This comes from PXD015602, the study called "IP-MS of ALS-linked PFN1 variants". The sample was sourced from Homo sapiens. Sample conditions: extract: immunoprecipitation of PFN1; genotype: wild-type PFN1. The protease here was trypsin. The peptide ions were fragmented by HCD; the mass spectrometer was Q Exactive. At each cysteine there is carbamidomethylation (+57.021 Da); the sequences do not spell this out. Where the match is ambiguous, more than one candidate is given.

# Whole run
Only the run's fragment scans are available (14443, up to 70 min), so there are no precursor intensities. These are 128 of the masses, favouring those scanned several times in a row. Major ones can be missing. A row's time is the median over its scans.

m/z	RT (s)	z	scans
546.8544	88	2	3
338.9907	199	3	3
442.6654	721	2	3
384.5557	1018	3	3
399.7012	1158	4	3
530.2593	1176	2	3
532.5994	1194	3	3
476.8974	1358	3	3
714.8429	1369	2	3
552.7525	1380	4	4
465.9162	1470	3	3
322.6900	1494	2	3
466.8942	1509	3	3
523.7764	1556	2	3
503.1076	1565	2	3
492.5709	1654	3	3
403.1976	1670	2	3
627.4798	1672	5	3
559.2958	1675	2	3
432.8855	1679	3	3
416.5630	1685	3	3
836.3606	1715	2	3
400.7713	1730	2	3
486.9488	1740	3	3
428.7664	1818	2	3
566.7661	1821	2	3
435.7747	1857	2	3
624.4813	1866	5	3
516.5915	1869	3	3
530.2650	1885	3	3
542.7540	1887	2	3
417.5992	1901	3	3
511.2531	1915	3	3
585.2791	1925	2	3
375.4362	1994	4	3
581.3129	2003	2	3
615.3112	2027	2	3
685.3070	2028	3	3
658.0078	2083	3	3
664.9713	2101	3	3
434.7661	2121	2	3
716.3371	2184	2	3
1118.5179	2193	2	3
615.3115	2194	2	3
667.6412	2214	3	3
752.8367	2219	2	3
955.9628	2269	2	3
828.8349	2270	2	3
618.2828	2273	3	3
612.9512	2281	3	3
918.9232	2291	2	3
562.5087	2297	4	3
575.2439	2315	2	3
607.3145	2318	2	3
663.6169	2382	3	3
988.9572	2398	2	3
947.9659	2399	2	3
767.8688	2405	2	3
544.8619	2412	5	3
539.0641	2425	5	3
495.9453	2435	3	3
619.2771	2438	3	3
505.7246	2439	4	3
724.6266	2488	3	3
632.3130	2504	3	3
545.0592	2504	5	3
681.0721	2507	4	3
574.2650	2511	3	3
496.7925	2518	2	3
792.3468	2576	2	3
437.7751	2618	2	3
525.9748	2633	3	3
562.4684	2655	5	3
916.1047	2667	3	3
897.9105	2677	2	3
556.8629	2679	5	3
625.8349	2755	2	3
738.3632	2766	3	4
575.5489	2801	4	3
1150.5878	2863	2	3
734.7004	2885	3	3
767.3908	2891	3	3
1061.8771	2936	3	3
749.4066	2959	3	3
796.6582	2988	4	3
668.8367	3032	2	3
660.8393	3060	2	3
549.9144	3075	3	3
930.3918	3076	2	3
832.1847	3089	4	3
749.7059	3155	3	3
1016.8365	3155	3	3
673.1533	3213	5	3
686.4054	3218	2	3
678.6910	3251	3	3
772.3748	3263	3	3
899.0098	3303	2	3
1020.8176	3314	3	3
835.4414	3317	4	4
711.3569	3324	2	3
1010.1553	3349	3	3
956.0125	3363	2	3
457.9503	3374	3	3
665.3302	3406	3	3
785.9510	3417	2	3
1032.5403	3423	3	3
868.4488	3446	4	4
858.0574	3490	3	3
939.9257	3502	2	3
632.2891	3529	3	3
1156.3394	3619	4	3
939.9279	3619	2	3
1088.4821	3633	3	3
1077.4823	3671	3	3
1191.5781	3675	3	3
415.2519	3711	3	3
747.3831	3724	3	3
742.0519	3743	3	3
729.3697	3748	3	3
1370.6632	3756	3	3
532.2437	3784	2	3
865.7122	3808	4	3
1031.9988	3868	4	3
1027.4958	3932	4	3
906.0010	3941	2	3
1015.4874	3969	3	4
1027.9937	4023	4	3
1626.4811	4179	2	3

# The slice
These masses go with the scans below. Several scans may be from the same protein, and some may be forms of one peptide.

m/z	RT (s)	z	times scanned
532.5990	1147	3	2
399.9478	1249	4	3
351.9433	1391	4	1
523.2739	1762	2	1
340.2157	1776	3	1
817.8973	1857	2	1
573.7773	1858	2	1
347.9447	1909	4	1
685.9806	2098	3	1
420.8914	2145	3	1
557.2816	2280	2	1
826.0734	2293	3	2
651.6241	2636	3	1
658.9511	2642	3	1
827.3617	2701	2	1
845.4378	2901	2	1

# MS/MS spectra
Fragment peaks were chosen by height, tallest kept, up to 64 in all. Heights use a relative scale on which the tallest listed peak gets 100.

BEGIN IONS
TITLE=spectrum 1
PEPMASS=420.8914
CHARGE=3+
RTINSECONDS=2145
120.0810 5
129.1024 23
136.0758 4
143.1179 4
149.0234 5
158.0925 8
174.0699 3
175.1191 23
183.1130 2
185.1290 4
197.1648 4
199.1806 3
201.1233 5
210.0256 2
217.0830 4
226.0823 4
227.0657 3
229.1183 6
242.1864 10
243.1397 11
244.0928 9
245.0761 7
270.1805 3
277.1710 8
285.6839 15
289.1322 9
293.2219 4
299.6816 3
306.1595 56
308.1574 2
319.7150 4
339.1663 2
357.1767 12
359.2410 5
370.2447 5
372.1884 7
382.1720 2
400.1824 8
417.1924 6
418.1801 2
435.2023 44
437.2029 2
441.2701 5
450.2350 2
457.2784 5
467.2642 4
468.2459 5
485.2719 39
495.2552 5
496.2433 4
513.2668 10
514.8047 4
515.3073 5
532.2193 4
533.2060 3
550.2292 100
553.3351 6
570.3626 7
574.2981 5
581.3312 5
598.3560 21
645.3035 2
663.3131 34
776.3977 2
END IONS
Ranked matches:
#1 LKQDILDEMR (almost certain)
Source protein: Protein enabled homolog (ENAH, Q8N8S7)
Peak labels:
- 158.0925: y1-NH3
- 175.1191: y1
- 201.1233: internal DI-CO
- 217.0830: internal DE-CO
- 227.0657: internal DE-H2O
- 229.1183: internal DI
- 242.1864: b2
- 243.1397: b4++
- 244.0928: internal QD
- 245.0761: internal DE
- 289.1322: y2-NH3
- 299.6816: b5++
- 306.1595: y2
- 357.1767: internal QDI
- 370.2447: b3
- 372.1884: internal KQD
- 417.1924: y3-H2O
- 418.1801: y3-NH3
- 435.2023: y3
- 457.2784: a4
- 467.2642: b4-H2O
- 468.2459: b4-NH3
- 485.2719: b4
- 532.2193: y4-H2O
- 533.2060: y4-NH3
- 550.2292: y4
- 570.3626: a5
- 574.2981: y9++
- 581.3312: b5-NH3
- 598.3560: b5
- 645.3035: y5-H2O
- 663.3131: y5
- 776.3977: y6

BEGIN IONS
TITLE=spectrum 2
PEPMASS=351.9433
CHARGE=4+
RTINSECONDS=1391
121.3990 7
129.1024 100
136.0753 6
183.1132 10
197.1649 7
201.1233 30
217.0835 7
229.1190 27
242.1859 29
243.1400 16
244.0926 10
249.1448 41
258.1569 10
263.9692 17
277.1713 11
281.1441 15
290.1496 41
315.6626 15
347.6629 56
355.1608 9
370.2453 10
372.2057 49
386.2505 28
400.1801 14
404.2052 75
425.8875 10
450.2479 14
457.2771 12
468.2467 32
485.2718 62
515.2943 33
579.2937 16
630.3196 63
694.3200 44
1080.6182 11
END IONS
Compared with scan 1, the neutral mass is about 144.09 Da heavier. Recurring here: that scan's b2, b3, b4 and b4++. Moved by the same mass: that scan's y2 to 450.2479 (y3 here), y3 to 579.2937 (y4 here), y4 to 694.3200 (y5 here).
Ranked matches:
#1 LKQDILDEM[+15.9949]RK (almost certain)
Source protein: Protein enabled homolog (ENAH, Q8N8S7)
Peak labels:
- 129.1024: y1-H2O
- 201.1233: internal DI-CO
- 229.1190: internal DI
- 242.1859: b2
- 243.1400: b4++
- 244.0926: internal QD
- 281.1441: y4-H2O++
- 290.1496: y4++
- 315.6626: y5-CH4SO++
- 347.6629: y5++
- 370.2453: b3
- 372.2057: y6-CH4SO++
- 386.2505: y3-CH4SO
- 404.2052: y6++
- 450.2479: y3
- 457.2771: a4
- 468.2467: b4-NH3
- 485.2718: b4
- 515.2943: y4-CH4SO
- 579.2937: y4
- 630.3196: y5-CH4SO
- 694.3200: y5

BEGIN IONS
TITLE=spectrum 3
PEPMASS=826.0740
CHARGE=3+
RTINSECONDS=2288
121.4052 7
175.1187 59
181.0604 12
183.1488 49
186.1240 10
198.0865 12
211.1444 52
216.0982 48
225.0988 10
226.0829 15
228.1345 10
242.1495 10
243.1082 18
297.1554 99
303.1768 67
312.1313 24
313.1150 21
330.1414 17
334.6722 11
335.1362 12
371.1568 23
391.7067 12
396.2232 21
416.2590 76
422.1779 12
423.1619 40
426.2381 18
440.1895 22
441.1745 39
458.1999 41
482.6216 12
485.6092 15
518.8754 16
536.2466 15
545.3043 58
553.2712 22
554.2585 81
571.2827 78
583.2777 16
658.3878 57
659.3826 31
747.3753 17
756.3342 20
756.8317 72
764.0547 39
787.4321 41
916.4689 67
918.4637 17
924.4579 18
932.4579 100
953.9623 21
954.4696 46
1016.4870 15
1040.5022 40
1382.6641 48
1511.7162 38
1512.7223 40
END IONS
Ranked matches:
#1 [-17.0265]-QNSQLPAQVQNGPSQEELEIQR (almost certain)
Source protein: Protein enabled homolog (ENAH, Q8N8S7)
Peak labels:
- 175.1187: y1
- 183.1488: internal LP-CO
- 198.0865: a2
- 211.1444: internal LP
- 216.0982: internal SQ
- 226.0829: b2
- 228.1345: internal QV
- 242.1495: internal QL
- 243.1082: internal QN
- 297.1554: internal PAQ
- 303.1768: y2
- 312.1313: internal NSQ-H2O
- 313.1150: b3
- 330.1414: internal NSQ
- 396.2232: internal PAQV
- 416.2590: y3
- 423.1619: b4-H2O
- 426.2381: internal SQLP
- 441.1745: b4
- 536.2466: b5-H2O
- 545.3043: y4
- 554.2585: b5
- 658.3878: y5
- 787.4321: y6
- 916.4689: y7
- 932.4579: b9-NH3
- 1382.6641: y12-NH3

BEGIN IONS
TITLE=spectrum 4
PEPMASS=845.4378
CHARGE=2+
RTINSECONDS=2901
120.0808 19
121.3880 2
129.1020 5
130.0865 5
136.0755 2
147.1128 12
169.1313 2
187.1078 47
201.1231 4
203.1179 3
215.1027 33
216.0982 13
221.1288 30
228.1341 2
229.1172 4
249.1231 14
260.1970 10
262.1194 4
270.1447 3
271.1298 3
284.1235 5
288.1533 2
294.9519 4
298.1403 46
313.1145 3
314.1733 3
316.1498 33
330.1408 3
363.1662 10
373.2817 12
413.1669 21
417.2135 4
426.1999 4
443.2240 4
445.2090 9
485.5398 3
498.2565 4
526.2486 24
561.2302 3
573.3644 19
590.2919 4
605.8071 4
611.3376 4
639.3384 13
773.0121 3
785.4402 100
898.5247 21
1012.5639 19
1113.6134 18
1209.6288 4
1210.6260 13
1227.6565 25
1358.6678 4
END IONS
Ranked matches:
#1 DVTFNTNLPDAEILK (almost certain)
Source protein: Mitogen-activated protein kinase kinase kinase 20 (MAP3K20, Q9NYL2)
Peak labels:
- 120.0808: immonium F
- 129.1020: y1-H2O
- 130.0865: y1-NH3
- 147.1128: y1
- 187.1078: a2
- 201.1231: internal VT
- 215.1027: b2
- 216.0982: internal NT
- 221.1288: internal TF-CO
- 228.1341: internal NL
- 249.1231: internal TF
- 260.1970: y2
- 262.1194: internal FN
- 284.1235: internal PDA
- 288.1533: a3
- 298.1403: b3-H2O
- 314.1733: internal AEI
- 316.1498: b3
- 330.1408: internal NTN
- 363.1662: internal TFN
- 373.2817: y3
- 413.1669: internal PDAE
- 443.2240: internal NTNL
- 445.2090: b4-H2O
- 526.2486: internal PDAEI
- 573.3644: y5
- 639.3384: internal PDAEIL
- 785.4402: y7
- 898.5247: y8
- 1012.5639: y9
- 1113.6134: y10
- 1210.6260: y11-NH3
- 1227.6565: y11

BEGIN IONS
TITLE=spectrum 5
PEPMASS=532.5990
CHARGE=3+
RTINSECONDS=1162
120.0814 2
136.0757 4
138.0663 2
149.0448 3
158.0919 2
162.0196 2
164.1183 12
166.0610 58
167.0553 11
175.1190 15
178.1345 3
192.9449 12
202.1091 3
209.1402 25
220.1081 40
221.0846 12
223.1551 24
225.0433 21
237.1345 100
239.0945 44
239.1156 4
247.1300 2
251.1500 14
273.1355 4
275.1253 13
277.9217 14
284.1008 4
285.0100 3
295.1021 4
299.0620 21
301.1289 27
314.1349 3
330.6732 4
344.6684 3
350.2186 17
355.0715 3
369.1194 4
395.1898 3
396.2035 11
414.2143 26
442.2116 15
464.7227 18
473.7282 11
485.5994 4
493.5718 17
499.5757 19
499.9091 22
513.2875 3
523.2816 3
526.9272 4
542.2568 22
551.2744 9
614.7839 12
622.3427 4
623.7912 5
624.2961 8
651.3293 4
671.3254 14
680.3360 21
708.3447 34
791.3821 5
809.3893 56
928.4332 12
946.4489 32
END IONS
Ranked matches:
#1 VHIYHHTGNNTFR (almost certain)
Source protein: Protein enabled homolog (ENAH, Q8N8S7)
Peak labels:
- 120.0814: immonium F
- 136.0757: immonium Y
- 158.0919: y1-NH3
- 175.1190: y1
- 209.1402: a2
- 223.1551: internal HI-CO
- 237.1345: b2
- 239.1156: internal HT
- 247.1300: internal HH-CO
- 251.1500: internal HI
- 273.1355: internal YH-CO
- 275.1253: internal HH
- 301.1289: internal YH
- 350.2186: b3
- 414.2143: internal HIY
- 464.7227: y8-H2O++
- 473.7282: y8++
- 499.5757: y12+++
- 499.9091: y12+++ isotope
- 513.2875: b4
- 526.9272: p-NH3+++
- 542.2568: y9++
- 551.2744: internal HIYH
- 614.7839: y10-H2O++
- 623.7912: y10++
- 624.2961: y10++ isotope
- 671.3254: y11-H2O++
- 680.3360: y11++
- 708.3447: y6
- 791.3821: y7-H2O
- 809.3893: y7
- 928.4332: y8-H2O
- 946.4489: y8

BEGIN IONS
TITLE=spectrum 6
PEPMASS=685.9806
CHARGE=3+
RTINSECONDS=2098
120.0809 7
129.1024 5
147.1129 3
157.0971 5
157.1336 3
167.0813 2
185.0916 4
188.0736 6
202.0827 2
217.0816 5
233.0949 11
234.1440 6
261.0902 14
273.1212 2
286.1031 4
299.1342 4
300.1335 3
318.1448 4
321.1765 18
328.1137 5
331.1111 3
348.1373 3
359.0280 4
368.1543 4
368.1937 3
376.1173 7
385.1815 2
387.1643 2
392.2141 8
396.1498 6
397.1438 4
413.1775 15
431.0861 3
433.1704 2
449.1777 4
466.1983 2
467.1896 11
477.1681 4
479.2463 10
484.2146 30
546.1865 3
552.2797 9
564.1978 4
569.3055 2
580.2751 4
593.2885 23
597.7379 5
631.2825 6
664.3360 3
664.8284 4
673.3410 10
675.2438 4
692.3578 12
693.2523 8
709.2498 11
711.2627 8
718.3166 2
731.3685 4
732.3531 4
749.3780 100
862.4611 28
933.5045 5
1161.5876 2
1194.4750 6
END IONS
Ranked matches:
#1 MEDTSFPSGGNAIGVNSASSK (almost certain)
Source protein: Protein enabled homolog (ENAH, Q8N8S7)
Peak labels:
- 120.0809: immonium F
- 129.1024: y1-H2O
- 147.1129: y1
- 157.0971: internal GV
- 167.0813: internal PS-H2O
- 185.0916: internal PS
- 202.0827: internal NS
- 217.0816: internal DT
- 233.0949: a2
- 234.1440: y2
- 261.0902: b2
- 273.1212: internal NSA
- 299.1342: internal PSGG
- 321.1765: y3
- 376.1173: b3
- 392.2141: y4
- 413.1775: internal PSGGN
- 477.1681: b4
- 479.2463: y5
- 484.2146: internal PSGGNA
- 546.1865: b5-H2O
- 564.1978: b5
- 593.2885: y6
- 664.3360: y15-H2O++
- 664.8284: y15-NH3++
- 673.3410: y15++
- 692.3578: y7
- 693.2523: b6-H2O
- 711.2627: b6
- 731.3685: y8-H2O
- 732.3531: y8-NH3
- 749.3780: y8
- 862.4611: y9
- 933.5045: y10
- 1161.5876: y13
- 1194.4750: b12

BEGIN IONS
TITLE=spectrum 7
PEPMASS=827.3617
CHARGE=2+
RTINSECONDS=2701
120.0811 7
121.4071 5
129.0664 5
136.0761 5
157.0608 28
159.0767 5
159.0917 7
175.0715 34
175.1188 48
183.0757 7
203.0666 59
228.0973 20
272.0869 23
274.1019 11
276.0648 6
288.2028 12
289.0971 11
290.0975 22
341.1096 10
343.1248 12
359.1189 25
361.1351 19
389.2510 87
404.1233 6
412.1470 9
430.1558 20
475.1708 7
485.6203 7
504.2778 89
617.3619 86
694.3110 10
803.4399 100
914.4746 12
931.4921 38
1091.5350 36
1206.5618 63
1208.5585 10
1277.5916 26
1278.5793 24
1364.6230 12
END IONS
Ranked matches:
#1 SDSSADCQWLDTLR (almost certain)
Source protein: Mitogen-activated protein kinase kinase kinase 20 (MAP3K20, Q9NYL2)
Peak labels:
- 159.0767: internal SA
- 159.0917: immonium W
- 175.0715: a2
- 175.1188: y1
- 203.0666: b2
- 272.0869: b3-H2O
- 274.1019: internal SAD
- 276.0648: internal DC
- 288.2028: y2
- 289.0971: internal CQ
- 290.0975: b3
- 359.1189: b4-H2O
- 361.1351: internal DSSA
- 389.2510: y3
- 404.1233: internal DCQ
- 430.1558: b5-H2O
- 504.2778: y4
- 617.3619: y5
- 803.4399: y6
- 914.4746: y7-NH3
- 931.4921: y7
- 1091.5350: y8
- 1206.5618: y9
- 1277.5916: y10
- 1364.6230: y11

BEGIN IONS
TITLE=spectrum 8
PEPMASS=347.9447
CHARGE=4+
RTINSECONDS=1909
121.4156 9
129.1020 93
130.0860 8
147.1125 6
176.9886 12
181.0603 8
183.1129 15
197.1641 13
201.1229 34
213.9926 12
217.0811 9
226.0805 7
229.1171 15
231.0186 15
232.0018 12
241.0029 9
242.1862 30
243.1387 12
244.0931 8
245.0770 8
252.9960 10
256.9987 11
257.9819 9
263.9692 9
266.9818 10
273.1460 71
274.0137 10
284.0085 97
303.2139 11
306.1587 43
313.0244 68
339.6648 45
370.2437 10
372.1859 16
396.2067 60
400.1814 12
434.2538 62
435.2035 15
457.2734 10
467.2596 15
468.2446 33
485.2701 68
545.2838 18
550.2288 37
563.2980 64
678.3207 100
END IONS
Against scan 2, this peptide measures about 15.99 Da lighter. Shared peaks include scan 2's b2, b3, b4 and b4++. Shifted by that mass, divided by the ion's charge: that scan's y3 to 434.2538, y4 to 563.2980, y5 to 678.3207, y5++ to 339.6648, y6++ to 396.2067.
Ranked matches:
#1 LKQDILDEMRK (almost certain)
Source protein: Protein enabled homolog (ENAH, Q8N8S7)
Peak labels:
- 129.1020: y1-H2O
- 130.0860: y1-NH3
- 147.1125: y1
- 201.1229: internal DI-CO
- 217.0811: internal DE-CO
- 229.1171: internal DI
- 242.1862: b2
- 243.1387: b4++
- 244.0931: internal QD
- 245.0770: internal DE
- 273.1460: y4-H2O++
- 303.2139: y2
- 339.6648: y5++
- 370.2437: b3
- 372.1859: internal KQD
- 396.2067: y6++
- 434.2538: y3
- 457.2734: a4
- 467.2596: b4-H2O
- 468.2446: b4-NH3
- 485.2701: b4
- 545.2838: y4-H2O
- 563.2980: y4
- 678.3207: y5

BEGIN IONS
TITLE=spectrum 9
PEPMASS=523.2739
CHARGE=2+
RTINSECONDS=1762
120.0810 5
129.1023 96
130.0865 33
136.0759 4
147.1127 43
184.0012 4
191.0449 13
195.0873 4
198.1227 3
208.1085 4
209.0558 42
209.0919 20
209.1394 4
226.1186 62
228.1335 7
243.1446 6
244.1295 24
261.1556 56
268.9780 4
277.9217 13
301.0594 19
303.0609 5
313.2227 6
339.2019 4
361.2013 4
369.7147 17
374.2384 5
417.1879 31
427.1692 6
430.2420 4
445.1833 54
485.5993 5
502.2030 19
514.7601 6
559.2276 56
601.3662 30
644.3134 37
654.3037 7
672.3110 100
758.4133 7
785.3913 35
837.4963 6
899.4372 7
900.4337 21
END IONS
Ranked matches:
#1 EGVHGGLINK + a sodium ion in place of a proton (+21.982 Da) (site open) (highly likely)
Source protein: Profilin-1 (PFN1, P07737)
Peak labels:
- 129.1023: y1-H2O
- 130.0865: y1-NH3
- 147.1127: y1
- 191.0449: b2-H2O
- 195.0873: internal HG
- 209.0558: b2
- 228.1335: internal IN
- 243.1446: y2-H2O
- 244.1295: y2-NH3
- 261.1556: y2
- 361.2013: y7-NH3++
- 369.7147: y7++
- 374.2384: y3
- 417.1879: a4
- 427.1692: b4-H2O
- 445.1833: b4
- 502.2030: b5
- 514.7601: p-NH3++
- 559.2276: b6
- 601.3662: y6
- 644.3134: a7
- 654.3037: b7-H2O
- 672.3110: b7
- 785.3913: b8
- 837.4963: y8
- 899.4372: b9

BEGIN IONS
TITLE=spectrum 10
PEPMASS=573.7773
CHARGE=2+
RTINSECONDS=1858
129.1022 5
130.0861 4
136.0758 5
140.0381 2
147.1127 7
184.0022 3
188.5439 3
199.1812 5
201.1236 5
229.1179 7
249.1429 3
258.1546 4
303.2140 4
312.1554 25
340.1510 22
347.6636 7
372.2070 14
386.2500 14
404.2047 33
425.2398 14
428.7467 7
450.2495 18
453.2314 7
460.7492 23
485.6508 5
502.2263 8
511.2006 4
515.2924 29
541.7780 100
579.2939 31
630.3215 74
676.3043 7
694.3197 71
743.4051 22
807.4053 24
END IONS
Relative to scan 2, the neutral mass is about 258.20 Da lighter. The peaks in common include that scan's y3, y4, y5, y5++ and y6++.
Ranked matches:
#1 [-17.0265]-QDILDEM[+15.9949]RK (almost certain)
Source protein: Protein enabled homolog (ENAH, Q8N8S7)
Peak labels:
- 129.1022: y1-H2O
- 130.0861: y1-NH3
- 147.1127: y1
- 201.1236: internal DI-CO
- 229.1179: internal DI
- 303.2140: y2
- 312.1554: a3
- 340.1510: b3
- 347.6636: y5++
- 372.2070: y6-CH4SO++
- 386.2500: y3-CH4SO
- 404.2047: y6++
- 425.2398: a4
- 428.7467: y7-CH4SO++
- 450.2495: y3
- 453.2314: b4
- 460.7492: y7++
- 515.2924: y4-CH4SO
- 541.7780: p-CH4SO++
- 579.2939: y4
- 630.3215: y5-CH4SO
- 676.3043: y5-H2O
- 694.3197: y5
- 743.4051: y6-CH4SO
- 807.4053: y6

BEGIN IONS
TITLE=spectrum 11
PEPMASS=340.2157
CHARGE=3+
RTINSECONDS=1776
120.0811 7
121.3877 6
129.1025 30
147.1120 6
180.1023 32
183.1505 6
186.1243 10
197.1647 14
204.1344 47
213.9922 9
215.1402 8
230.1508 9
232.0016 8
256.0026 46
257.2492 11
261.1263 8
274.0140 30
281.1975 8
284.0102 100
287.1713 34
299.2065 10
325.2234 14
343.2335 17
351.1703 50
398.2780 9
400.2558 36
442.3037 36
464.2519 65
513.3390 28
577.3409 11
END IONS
Ranked matches:
#1 KTLVLLM[+15.9949]GK (almost certain)
Source protein: Profilin-1 (PFN1, P07737)
Peak labels:
- 129.1025: y1-H2O
- 147.1120: y1
- 186.1243: y2-H2O
- 204.1344: y2
- 230.1508: b2
- 287.1713: y3-CH4SO
- 325.2234: b3-H2O
- 343.2335: b3
- 351.1703: y3
- 400.2558: y4-CH4SO
- 442.3037: b4
- 464.2519: y4
- 513.3390: y5-CH4SO
- 577.3409: y5

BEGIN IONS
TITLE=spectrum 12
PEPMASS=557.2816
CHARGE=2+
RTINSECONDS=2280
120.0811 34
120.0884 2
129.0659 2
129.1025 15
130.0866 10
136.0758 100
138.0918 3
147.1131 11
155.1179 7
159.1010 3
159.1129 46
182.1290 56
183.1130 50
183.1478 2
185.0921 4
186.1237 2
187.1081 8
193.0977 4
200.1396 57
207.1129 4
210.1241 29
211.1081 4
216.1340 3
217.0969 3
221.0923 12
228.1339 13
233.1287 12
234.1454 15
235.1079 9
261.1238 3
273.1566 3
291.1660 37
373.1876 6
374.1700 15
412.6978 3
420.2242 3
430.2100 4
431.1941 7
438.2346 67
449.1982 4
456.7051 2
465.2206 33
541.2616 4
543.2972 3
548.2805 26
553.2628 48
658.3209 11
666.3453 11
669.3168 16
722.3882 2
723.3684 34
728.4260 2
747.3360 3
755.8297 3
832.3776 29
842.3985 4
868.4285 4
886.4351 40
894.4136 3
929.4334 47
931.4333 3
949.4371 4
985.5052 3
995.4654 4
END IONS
Ranked matches:
#1 QVYGLN[+0.9840]FGSK (almost certain)
Source protein: Protein enabled homolog (ENAH, Q8N8S7)
Peak labels:
- 120.0811: immonium F
- 129.1025: y1-H2O
- 130.0866: y1-NH3
- 136.0758: immonium Y
- 147.1131: y1
- 193.0977: internal YG-CO
- 200.1396: a2
- 210.1241: b2-H2O
- 211.1081: b2-NH3
- 216.1340: y2-H2O
- 221.0923: internal YG
- 228.1339: b2
- 234.1454: y2
- 273.1566: y3-H2O
- 291.1660: y3
- 373.1876: b3-H2O
- 374.1700: b3-NH3
- 420.2242: y4-H2O
- 430.2100: b4-H2O
- 431.1941: b4-NH3
- 438.2346: y4
- 543.2972: b5-H2O
- 548.2805: p-H2O++
- 553.2628: y5
- 658.3209: b6-H2O
- 666.3453: y6
- 723.3684: y7
- 868.4285: y8-H2O
- 886.4351: y8
- 949.4371: b9-H2O
- 985.5052: y9

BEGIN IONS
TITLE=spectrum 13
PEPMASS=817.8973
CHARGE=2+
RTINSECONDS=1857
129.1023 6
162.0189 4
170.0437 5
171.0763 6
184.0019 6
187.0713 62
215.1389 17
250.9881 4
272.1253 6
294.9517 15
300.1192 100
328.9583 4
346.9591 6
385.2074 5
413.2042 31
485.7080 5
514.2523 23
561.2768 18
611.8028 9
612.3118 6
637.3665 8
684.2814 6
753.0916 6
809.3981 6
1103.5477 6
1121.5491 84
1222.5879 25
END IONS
Ranked matches:
#1 [+42.0106]-AGELTPEEEAQYKK (highly likely)
Source protein: Calmodulin-like protein 5 (CALML5, Q9NZT1), a common contaminant
Peak labels:
- 129.1023: y1-H2O
- 171.0763: b2
- 187.0713: internal GE
- 215.1389: internal LT
- 272.1253: a3
- 300.1192: b3
- 385.2074: a4
- 413.2042: b4
- 514.2523: b5
- 561.2768: y9++
- 611.8028: y10++
- 637.3665: y5
- 684.2814: internal PEEEAQ
- 1103.5477: y9-H2O
- 1121.5491: y9
- 1222.5879: y10

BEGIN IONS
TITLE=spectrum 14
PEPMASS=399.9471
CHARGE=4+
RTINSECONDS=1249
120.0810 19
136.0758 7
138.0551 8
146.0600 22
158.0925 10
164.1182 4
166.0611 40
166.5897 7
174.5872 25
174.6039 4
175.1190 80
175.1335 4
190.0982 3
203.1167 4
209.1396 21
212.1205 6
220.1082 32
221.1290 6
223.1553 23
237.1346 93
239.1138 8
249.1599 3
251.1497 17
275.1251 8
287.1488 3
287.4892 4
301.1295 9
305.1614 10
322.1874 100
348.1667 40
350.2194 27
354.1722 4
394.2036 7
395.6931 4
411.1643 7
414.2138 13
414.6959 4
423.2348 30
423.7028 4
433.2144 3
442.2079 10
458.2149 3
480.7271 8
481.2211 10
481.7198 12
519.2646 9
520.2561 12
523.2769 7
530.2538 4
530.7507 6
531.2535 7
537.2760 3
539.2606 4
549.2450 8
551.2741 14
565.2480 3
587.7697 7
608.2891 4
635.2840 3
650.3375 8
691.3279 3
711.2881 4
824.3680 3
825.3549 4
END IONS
Compared with scan 5, the neutral mass is about 0.98 Da heavier. Recurring here: that scan's b2, b3 and y1.
Ranked matches:
#1 VHIYHHTGN[+0.9840]NTFR (highly likely)
Source protein: Protein enabled homolog (ENAH, Q8N8S7)
Peak labels:
- 120.0810: immonium F
- 136.0758: immonium Y
- 158.0925: y1-NH3
- 175.1190: y1
- 203.1167: y3-H2O++
- 209.1396: a2
- 212.1205: y3++
- 223.1553: internal HI-CO
- 237.1346: b2
- 239.1138: internal HT
- 251.1497: internal HI
- 275.1251: internal HH
- 301.1295: internal YH
- 305.1614: y2-NH3
- 322.1874: y2
- 350.2194: b3
- 354.1722: b9+++
- 394.2036: b6++
- 395.6931: p-NH3++++
- 411.1643: internal HTGN[+0.9840]
- 414.2138: internal HIY
- 423.2348: y3
- 519.2646: y4-H2O
- 520.2561: y4-NH3
- 530.7507: b9++
- 531.2535: b9++ isotope
- 537.2760: y4
- 551.2741: internal HIYH
- 587.7697: b10++
- 635.2840: y5-NH3
- 650.3375: b5

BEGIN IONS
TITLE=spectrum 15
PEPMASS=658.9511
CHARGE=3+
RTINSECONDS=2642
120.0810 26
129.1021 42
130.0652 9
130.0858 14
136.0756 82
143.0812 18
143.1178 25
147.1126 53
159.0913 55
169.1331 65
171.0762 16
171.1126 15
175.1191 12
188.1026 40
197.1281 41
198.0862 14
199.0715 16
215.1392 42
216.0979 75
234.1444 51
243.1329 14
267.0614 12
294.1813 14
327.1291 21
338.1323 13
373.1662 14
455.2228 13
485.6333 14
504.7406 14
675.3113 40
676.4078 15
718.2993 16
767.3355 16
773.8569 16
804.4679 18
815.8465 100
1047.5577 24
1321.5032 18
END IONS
Ranked matches:
#1 NTEPVLDSDGSYFMYSK and a sodium ion in place of a proton (+21.982 Da), position not fixed by the fragments (about even)
Peak labels:
- 120.0810: immonium F
- 129.1021: y1-H2O
- 130.0858: y1-NH3
- 136.0756: immonium Y
- 147.1126: y1
- 169.1331: internal PV-CO
- 188.1026: a2
- 197.1281: internal PV
- 198.0862: b2-H2O
- 199.0715: b2-NH3
- 216.0979: b2
- 234.1444: y2
- 327.1291: b3-H2O
- 338.1323: internal LD[+21.9819]S
- 675.3113: y5
- 767.3355: y13++
- 815.8465: y14++
- 1321.5032: y11

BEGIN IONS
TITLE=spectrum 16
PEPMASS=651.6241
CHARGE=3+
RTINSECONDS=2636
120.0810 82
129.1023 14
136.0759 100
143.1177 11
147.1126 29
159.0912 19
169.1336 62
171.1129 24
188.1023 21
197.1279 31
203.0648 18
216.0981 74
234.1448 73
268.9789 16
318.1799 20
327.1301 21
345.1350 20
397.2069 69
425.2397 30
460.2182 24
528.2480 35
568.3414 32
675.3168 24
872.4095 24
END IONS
Ranked matches:
#1 NTEPVLDSDGSYFMYSK (highly likely)
Peak labels:
- 120.0810: immonium F
- 129.1023: y1-H2O
- 136.0759: immonium Y
- 147.1126: y1
- 169.1336: internal PV-CO
- 188.1023: a2
- 197.1279: internal PV
- 203.0648: internal DS
- 216.0981: b2
- 234.1448: y2
- 327.1301: b3-H2O
- 397.2069: y3
- 425.2397: internal PVLD
- 528.2480: y4
- 675.3168: y5

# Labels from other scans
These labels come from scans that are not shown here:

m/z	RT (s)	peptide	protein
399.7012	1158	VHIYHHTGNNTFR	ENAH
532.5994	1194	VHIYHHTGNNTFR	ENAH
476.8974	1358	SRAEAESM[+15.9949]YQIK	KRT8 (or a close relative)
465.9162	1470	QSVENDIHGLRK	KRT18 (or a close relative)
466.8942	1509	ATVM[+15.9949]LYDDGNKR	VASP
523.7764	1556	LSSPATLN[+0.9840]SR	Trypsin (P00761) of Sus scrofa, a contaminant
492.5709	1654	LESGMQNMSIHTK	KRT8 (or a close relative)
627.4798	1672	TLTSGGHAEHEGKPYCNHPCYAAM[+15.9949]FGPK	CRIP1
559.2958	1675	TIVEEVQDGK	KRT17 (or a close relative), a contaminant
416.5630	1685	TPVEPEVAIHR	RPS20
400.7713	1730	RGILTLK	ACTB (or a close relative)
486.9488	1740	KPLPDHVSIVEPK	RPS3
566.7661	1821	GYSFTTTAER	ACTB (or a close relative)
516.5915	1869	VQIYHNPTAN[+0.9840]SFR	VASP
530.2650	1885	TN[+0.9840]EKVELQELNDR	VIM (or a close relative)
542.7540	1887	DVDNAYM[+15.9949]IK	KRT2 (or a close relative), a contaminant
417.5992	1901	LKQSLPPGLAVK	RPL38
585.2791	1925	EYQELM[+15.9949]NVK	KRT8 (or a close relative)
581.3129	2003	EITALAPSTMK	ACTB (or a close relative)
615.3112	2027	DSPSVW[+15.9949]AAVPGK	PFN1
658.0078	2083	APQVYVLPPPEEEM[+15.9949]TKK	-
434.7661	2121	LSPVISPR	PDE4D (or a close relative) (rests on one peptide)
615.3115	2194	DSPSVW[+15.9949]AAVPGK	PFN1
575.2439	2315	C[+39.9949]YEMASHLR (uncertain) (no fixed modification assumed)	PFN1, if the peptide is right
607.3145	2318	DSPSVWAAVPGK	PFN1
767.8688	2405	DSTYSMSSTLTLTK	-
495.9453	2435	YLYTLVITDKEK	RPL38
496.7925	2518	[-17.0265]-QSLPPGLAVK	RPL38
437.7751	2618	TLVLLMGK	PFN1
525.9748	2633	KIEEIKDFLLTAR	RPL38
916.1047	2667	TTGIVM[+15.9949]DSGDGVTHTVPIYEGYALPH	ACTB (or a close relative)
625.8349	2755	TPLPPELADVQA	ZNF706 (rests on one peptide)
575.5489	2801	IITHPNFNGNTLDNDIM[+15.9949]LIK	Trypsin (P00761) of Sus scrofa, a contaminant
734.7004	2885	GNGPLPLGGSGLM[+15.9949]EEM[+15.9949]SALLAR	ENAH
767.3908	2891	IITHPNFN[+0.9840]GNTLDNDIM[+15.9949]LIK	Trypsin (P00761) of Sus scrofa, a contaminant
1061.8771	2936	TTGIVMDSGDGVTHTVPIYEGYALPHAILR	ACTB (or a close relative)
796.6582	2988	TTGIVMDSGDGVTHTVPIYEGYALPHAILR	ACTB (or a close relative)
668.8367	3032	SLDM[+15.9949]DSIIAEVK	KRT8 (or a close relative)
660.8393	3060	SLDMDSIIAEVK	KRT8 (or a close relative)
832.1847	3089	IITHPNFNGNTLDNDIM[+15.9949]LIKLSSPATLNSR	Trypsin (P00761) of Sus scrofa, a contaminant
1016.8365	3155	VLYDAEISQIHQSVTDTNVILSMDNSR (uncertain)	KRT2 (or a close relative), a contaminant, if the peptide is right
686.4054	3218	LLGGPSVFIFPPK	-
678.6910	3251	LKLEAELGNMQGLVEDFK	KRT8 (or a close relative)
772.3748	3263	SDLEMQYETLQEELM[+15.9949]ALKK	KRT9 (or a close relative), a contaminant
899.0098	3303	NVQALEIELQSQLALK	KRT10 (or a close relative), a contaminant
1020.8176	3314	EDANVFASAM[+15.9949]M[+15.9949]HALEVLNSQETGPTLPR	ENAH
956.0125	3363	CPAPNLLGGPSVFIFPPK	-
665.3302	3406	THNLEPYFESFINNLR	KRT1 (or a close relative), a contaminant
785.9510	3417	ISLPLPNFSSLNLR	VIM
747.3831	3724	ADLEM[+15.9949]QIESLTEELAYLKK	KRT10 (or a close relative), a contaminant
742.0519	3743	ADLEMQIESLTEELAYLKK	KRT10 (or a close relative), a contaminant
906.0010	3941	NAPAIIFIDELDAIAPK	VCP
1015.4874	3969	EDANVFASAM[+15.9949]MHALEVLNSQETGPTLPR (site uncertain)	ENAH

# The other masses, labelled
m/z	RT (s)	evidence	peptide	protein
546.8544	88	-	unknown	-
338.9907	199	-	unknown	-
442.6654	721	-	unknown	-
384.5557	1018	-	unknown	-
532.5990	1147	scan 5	VHIYHHTGNNTFR	ENAH
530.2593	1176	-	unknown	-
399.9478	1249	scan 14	VHIYHHTGN[+0.9840]NTFR	ENAH
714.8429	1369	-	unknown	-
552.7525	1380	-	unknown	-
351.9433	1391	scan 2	LKQDILDEM[+15.9949]RK	ENAH
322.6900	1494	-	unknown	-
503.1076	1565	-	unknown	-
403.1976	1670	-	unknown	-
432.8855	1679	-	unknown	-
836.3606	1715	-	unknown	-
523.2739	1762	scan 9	EGVHGGLINK with a sodium ion in place of a proton (+21.982 Da); the site is not settled	PFN1
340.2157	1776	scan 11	KTLVLLM[+15.9949]GK	PFN1
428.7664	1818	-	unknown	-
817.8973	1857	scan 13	[+42.0106]-AGELTPEEEAQYKK	CALML5, a contaminant
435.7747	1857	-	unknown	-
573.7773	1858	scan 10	[-17.0265]-QDILDEM[+15.9949]RK	ENAH
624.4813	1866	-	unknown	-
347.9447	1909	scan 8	LKQDILDEMRK	ENAH
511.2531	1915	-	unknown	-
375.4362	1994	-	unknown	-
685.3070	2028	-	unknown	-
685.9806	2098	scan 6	MEDTSFPSGGNAIGVNSASSK	ENAH
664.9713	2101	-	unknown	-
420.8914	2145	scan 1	LKQDILDEMR	ENAH
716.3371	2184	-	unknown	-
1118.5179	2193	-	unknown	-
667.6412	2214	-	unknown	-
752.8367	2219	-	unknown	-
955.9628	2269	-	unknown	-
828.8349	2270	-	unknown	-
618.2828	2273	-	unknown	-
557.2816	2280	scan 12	QVYGLN[+0.9840]FGSK	ENAH
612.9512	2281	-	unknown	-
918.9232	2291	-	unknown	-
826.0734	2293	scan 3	[-17.0265]-QNSQLPAQVQNGPSQEELEIQR	ENAH
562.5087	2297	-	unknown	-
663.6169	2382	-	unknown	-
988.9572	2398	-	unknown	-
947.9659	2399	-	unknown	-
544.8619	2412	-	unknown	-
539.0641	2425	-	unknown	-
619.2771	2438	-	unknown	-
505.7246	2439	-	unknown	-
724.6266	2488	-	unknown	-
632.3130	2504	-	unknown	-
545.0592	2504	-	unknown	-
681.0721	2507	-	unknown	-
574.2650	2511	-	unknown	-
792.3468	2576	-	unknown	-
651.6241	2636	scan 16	NTEPVLDSDGSYFMYSK	-
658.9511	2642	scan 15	NTEPVLDSDGSYFMYSK plus a sodium ion in place of a proton (+21.982 Da), site not determined (only a guess)	-
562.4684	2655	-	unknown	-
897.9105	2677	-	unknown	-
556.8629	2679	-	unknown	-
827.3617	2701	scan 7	SDSSADCQWLDTLR	MAP3K20
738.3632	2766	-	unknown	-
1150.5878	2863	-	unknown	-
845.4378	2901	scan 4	DVTFNTNLPDAEILK	MAP3K20
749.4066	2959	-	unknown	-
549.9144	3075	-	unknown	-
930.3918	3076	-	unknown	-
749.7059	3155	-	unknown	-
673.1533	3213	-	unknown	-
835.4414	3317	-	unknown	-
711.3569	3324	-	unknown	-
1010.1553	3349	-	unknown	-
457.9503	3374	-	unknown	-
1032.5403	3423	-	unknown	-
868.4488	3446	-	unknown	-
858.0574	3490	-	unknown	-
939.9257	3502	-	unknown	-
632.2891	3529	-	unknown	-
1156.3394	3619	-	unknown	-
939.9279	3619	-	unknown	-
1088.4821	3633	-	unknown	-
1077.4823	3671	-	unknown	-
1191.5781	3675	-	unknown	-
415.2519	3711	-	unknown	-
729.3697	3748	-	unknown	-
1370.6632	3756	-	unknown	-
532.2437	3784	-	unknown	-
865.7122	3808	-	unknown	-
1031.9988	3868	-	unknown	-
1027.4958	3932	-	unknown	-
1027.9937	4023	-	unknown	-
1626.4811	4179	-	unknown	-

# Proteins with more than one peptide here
- Scans 1, 2, 3, 5, 6, 8, 10, 12 and 14: 7 peptides of Protein enabled homolog (ENAH, Q8N8S7). These scans cover residues 35-47, 85-94, 123-144, 407-427 and 558-568 of its 591 residues.
- Scans 4 and 7: 2 peptides of Mitogen-activated protein kinase kinase kinase 20 (MAP3K20, Q9NYL2). These scans cover residues 475-489 and 565-578 of its 800 residues.
- Scans 9 and 11: 2 peptides of Profilin-1 (PFN1, P07737). These scans cover residues 108-126 of its 140 residues.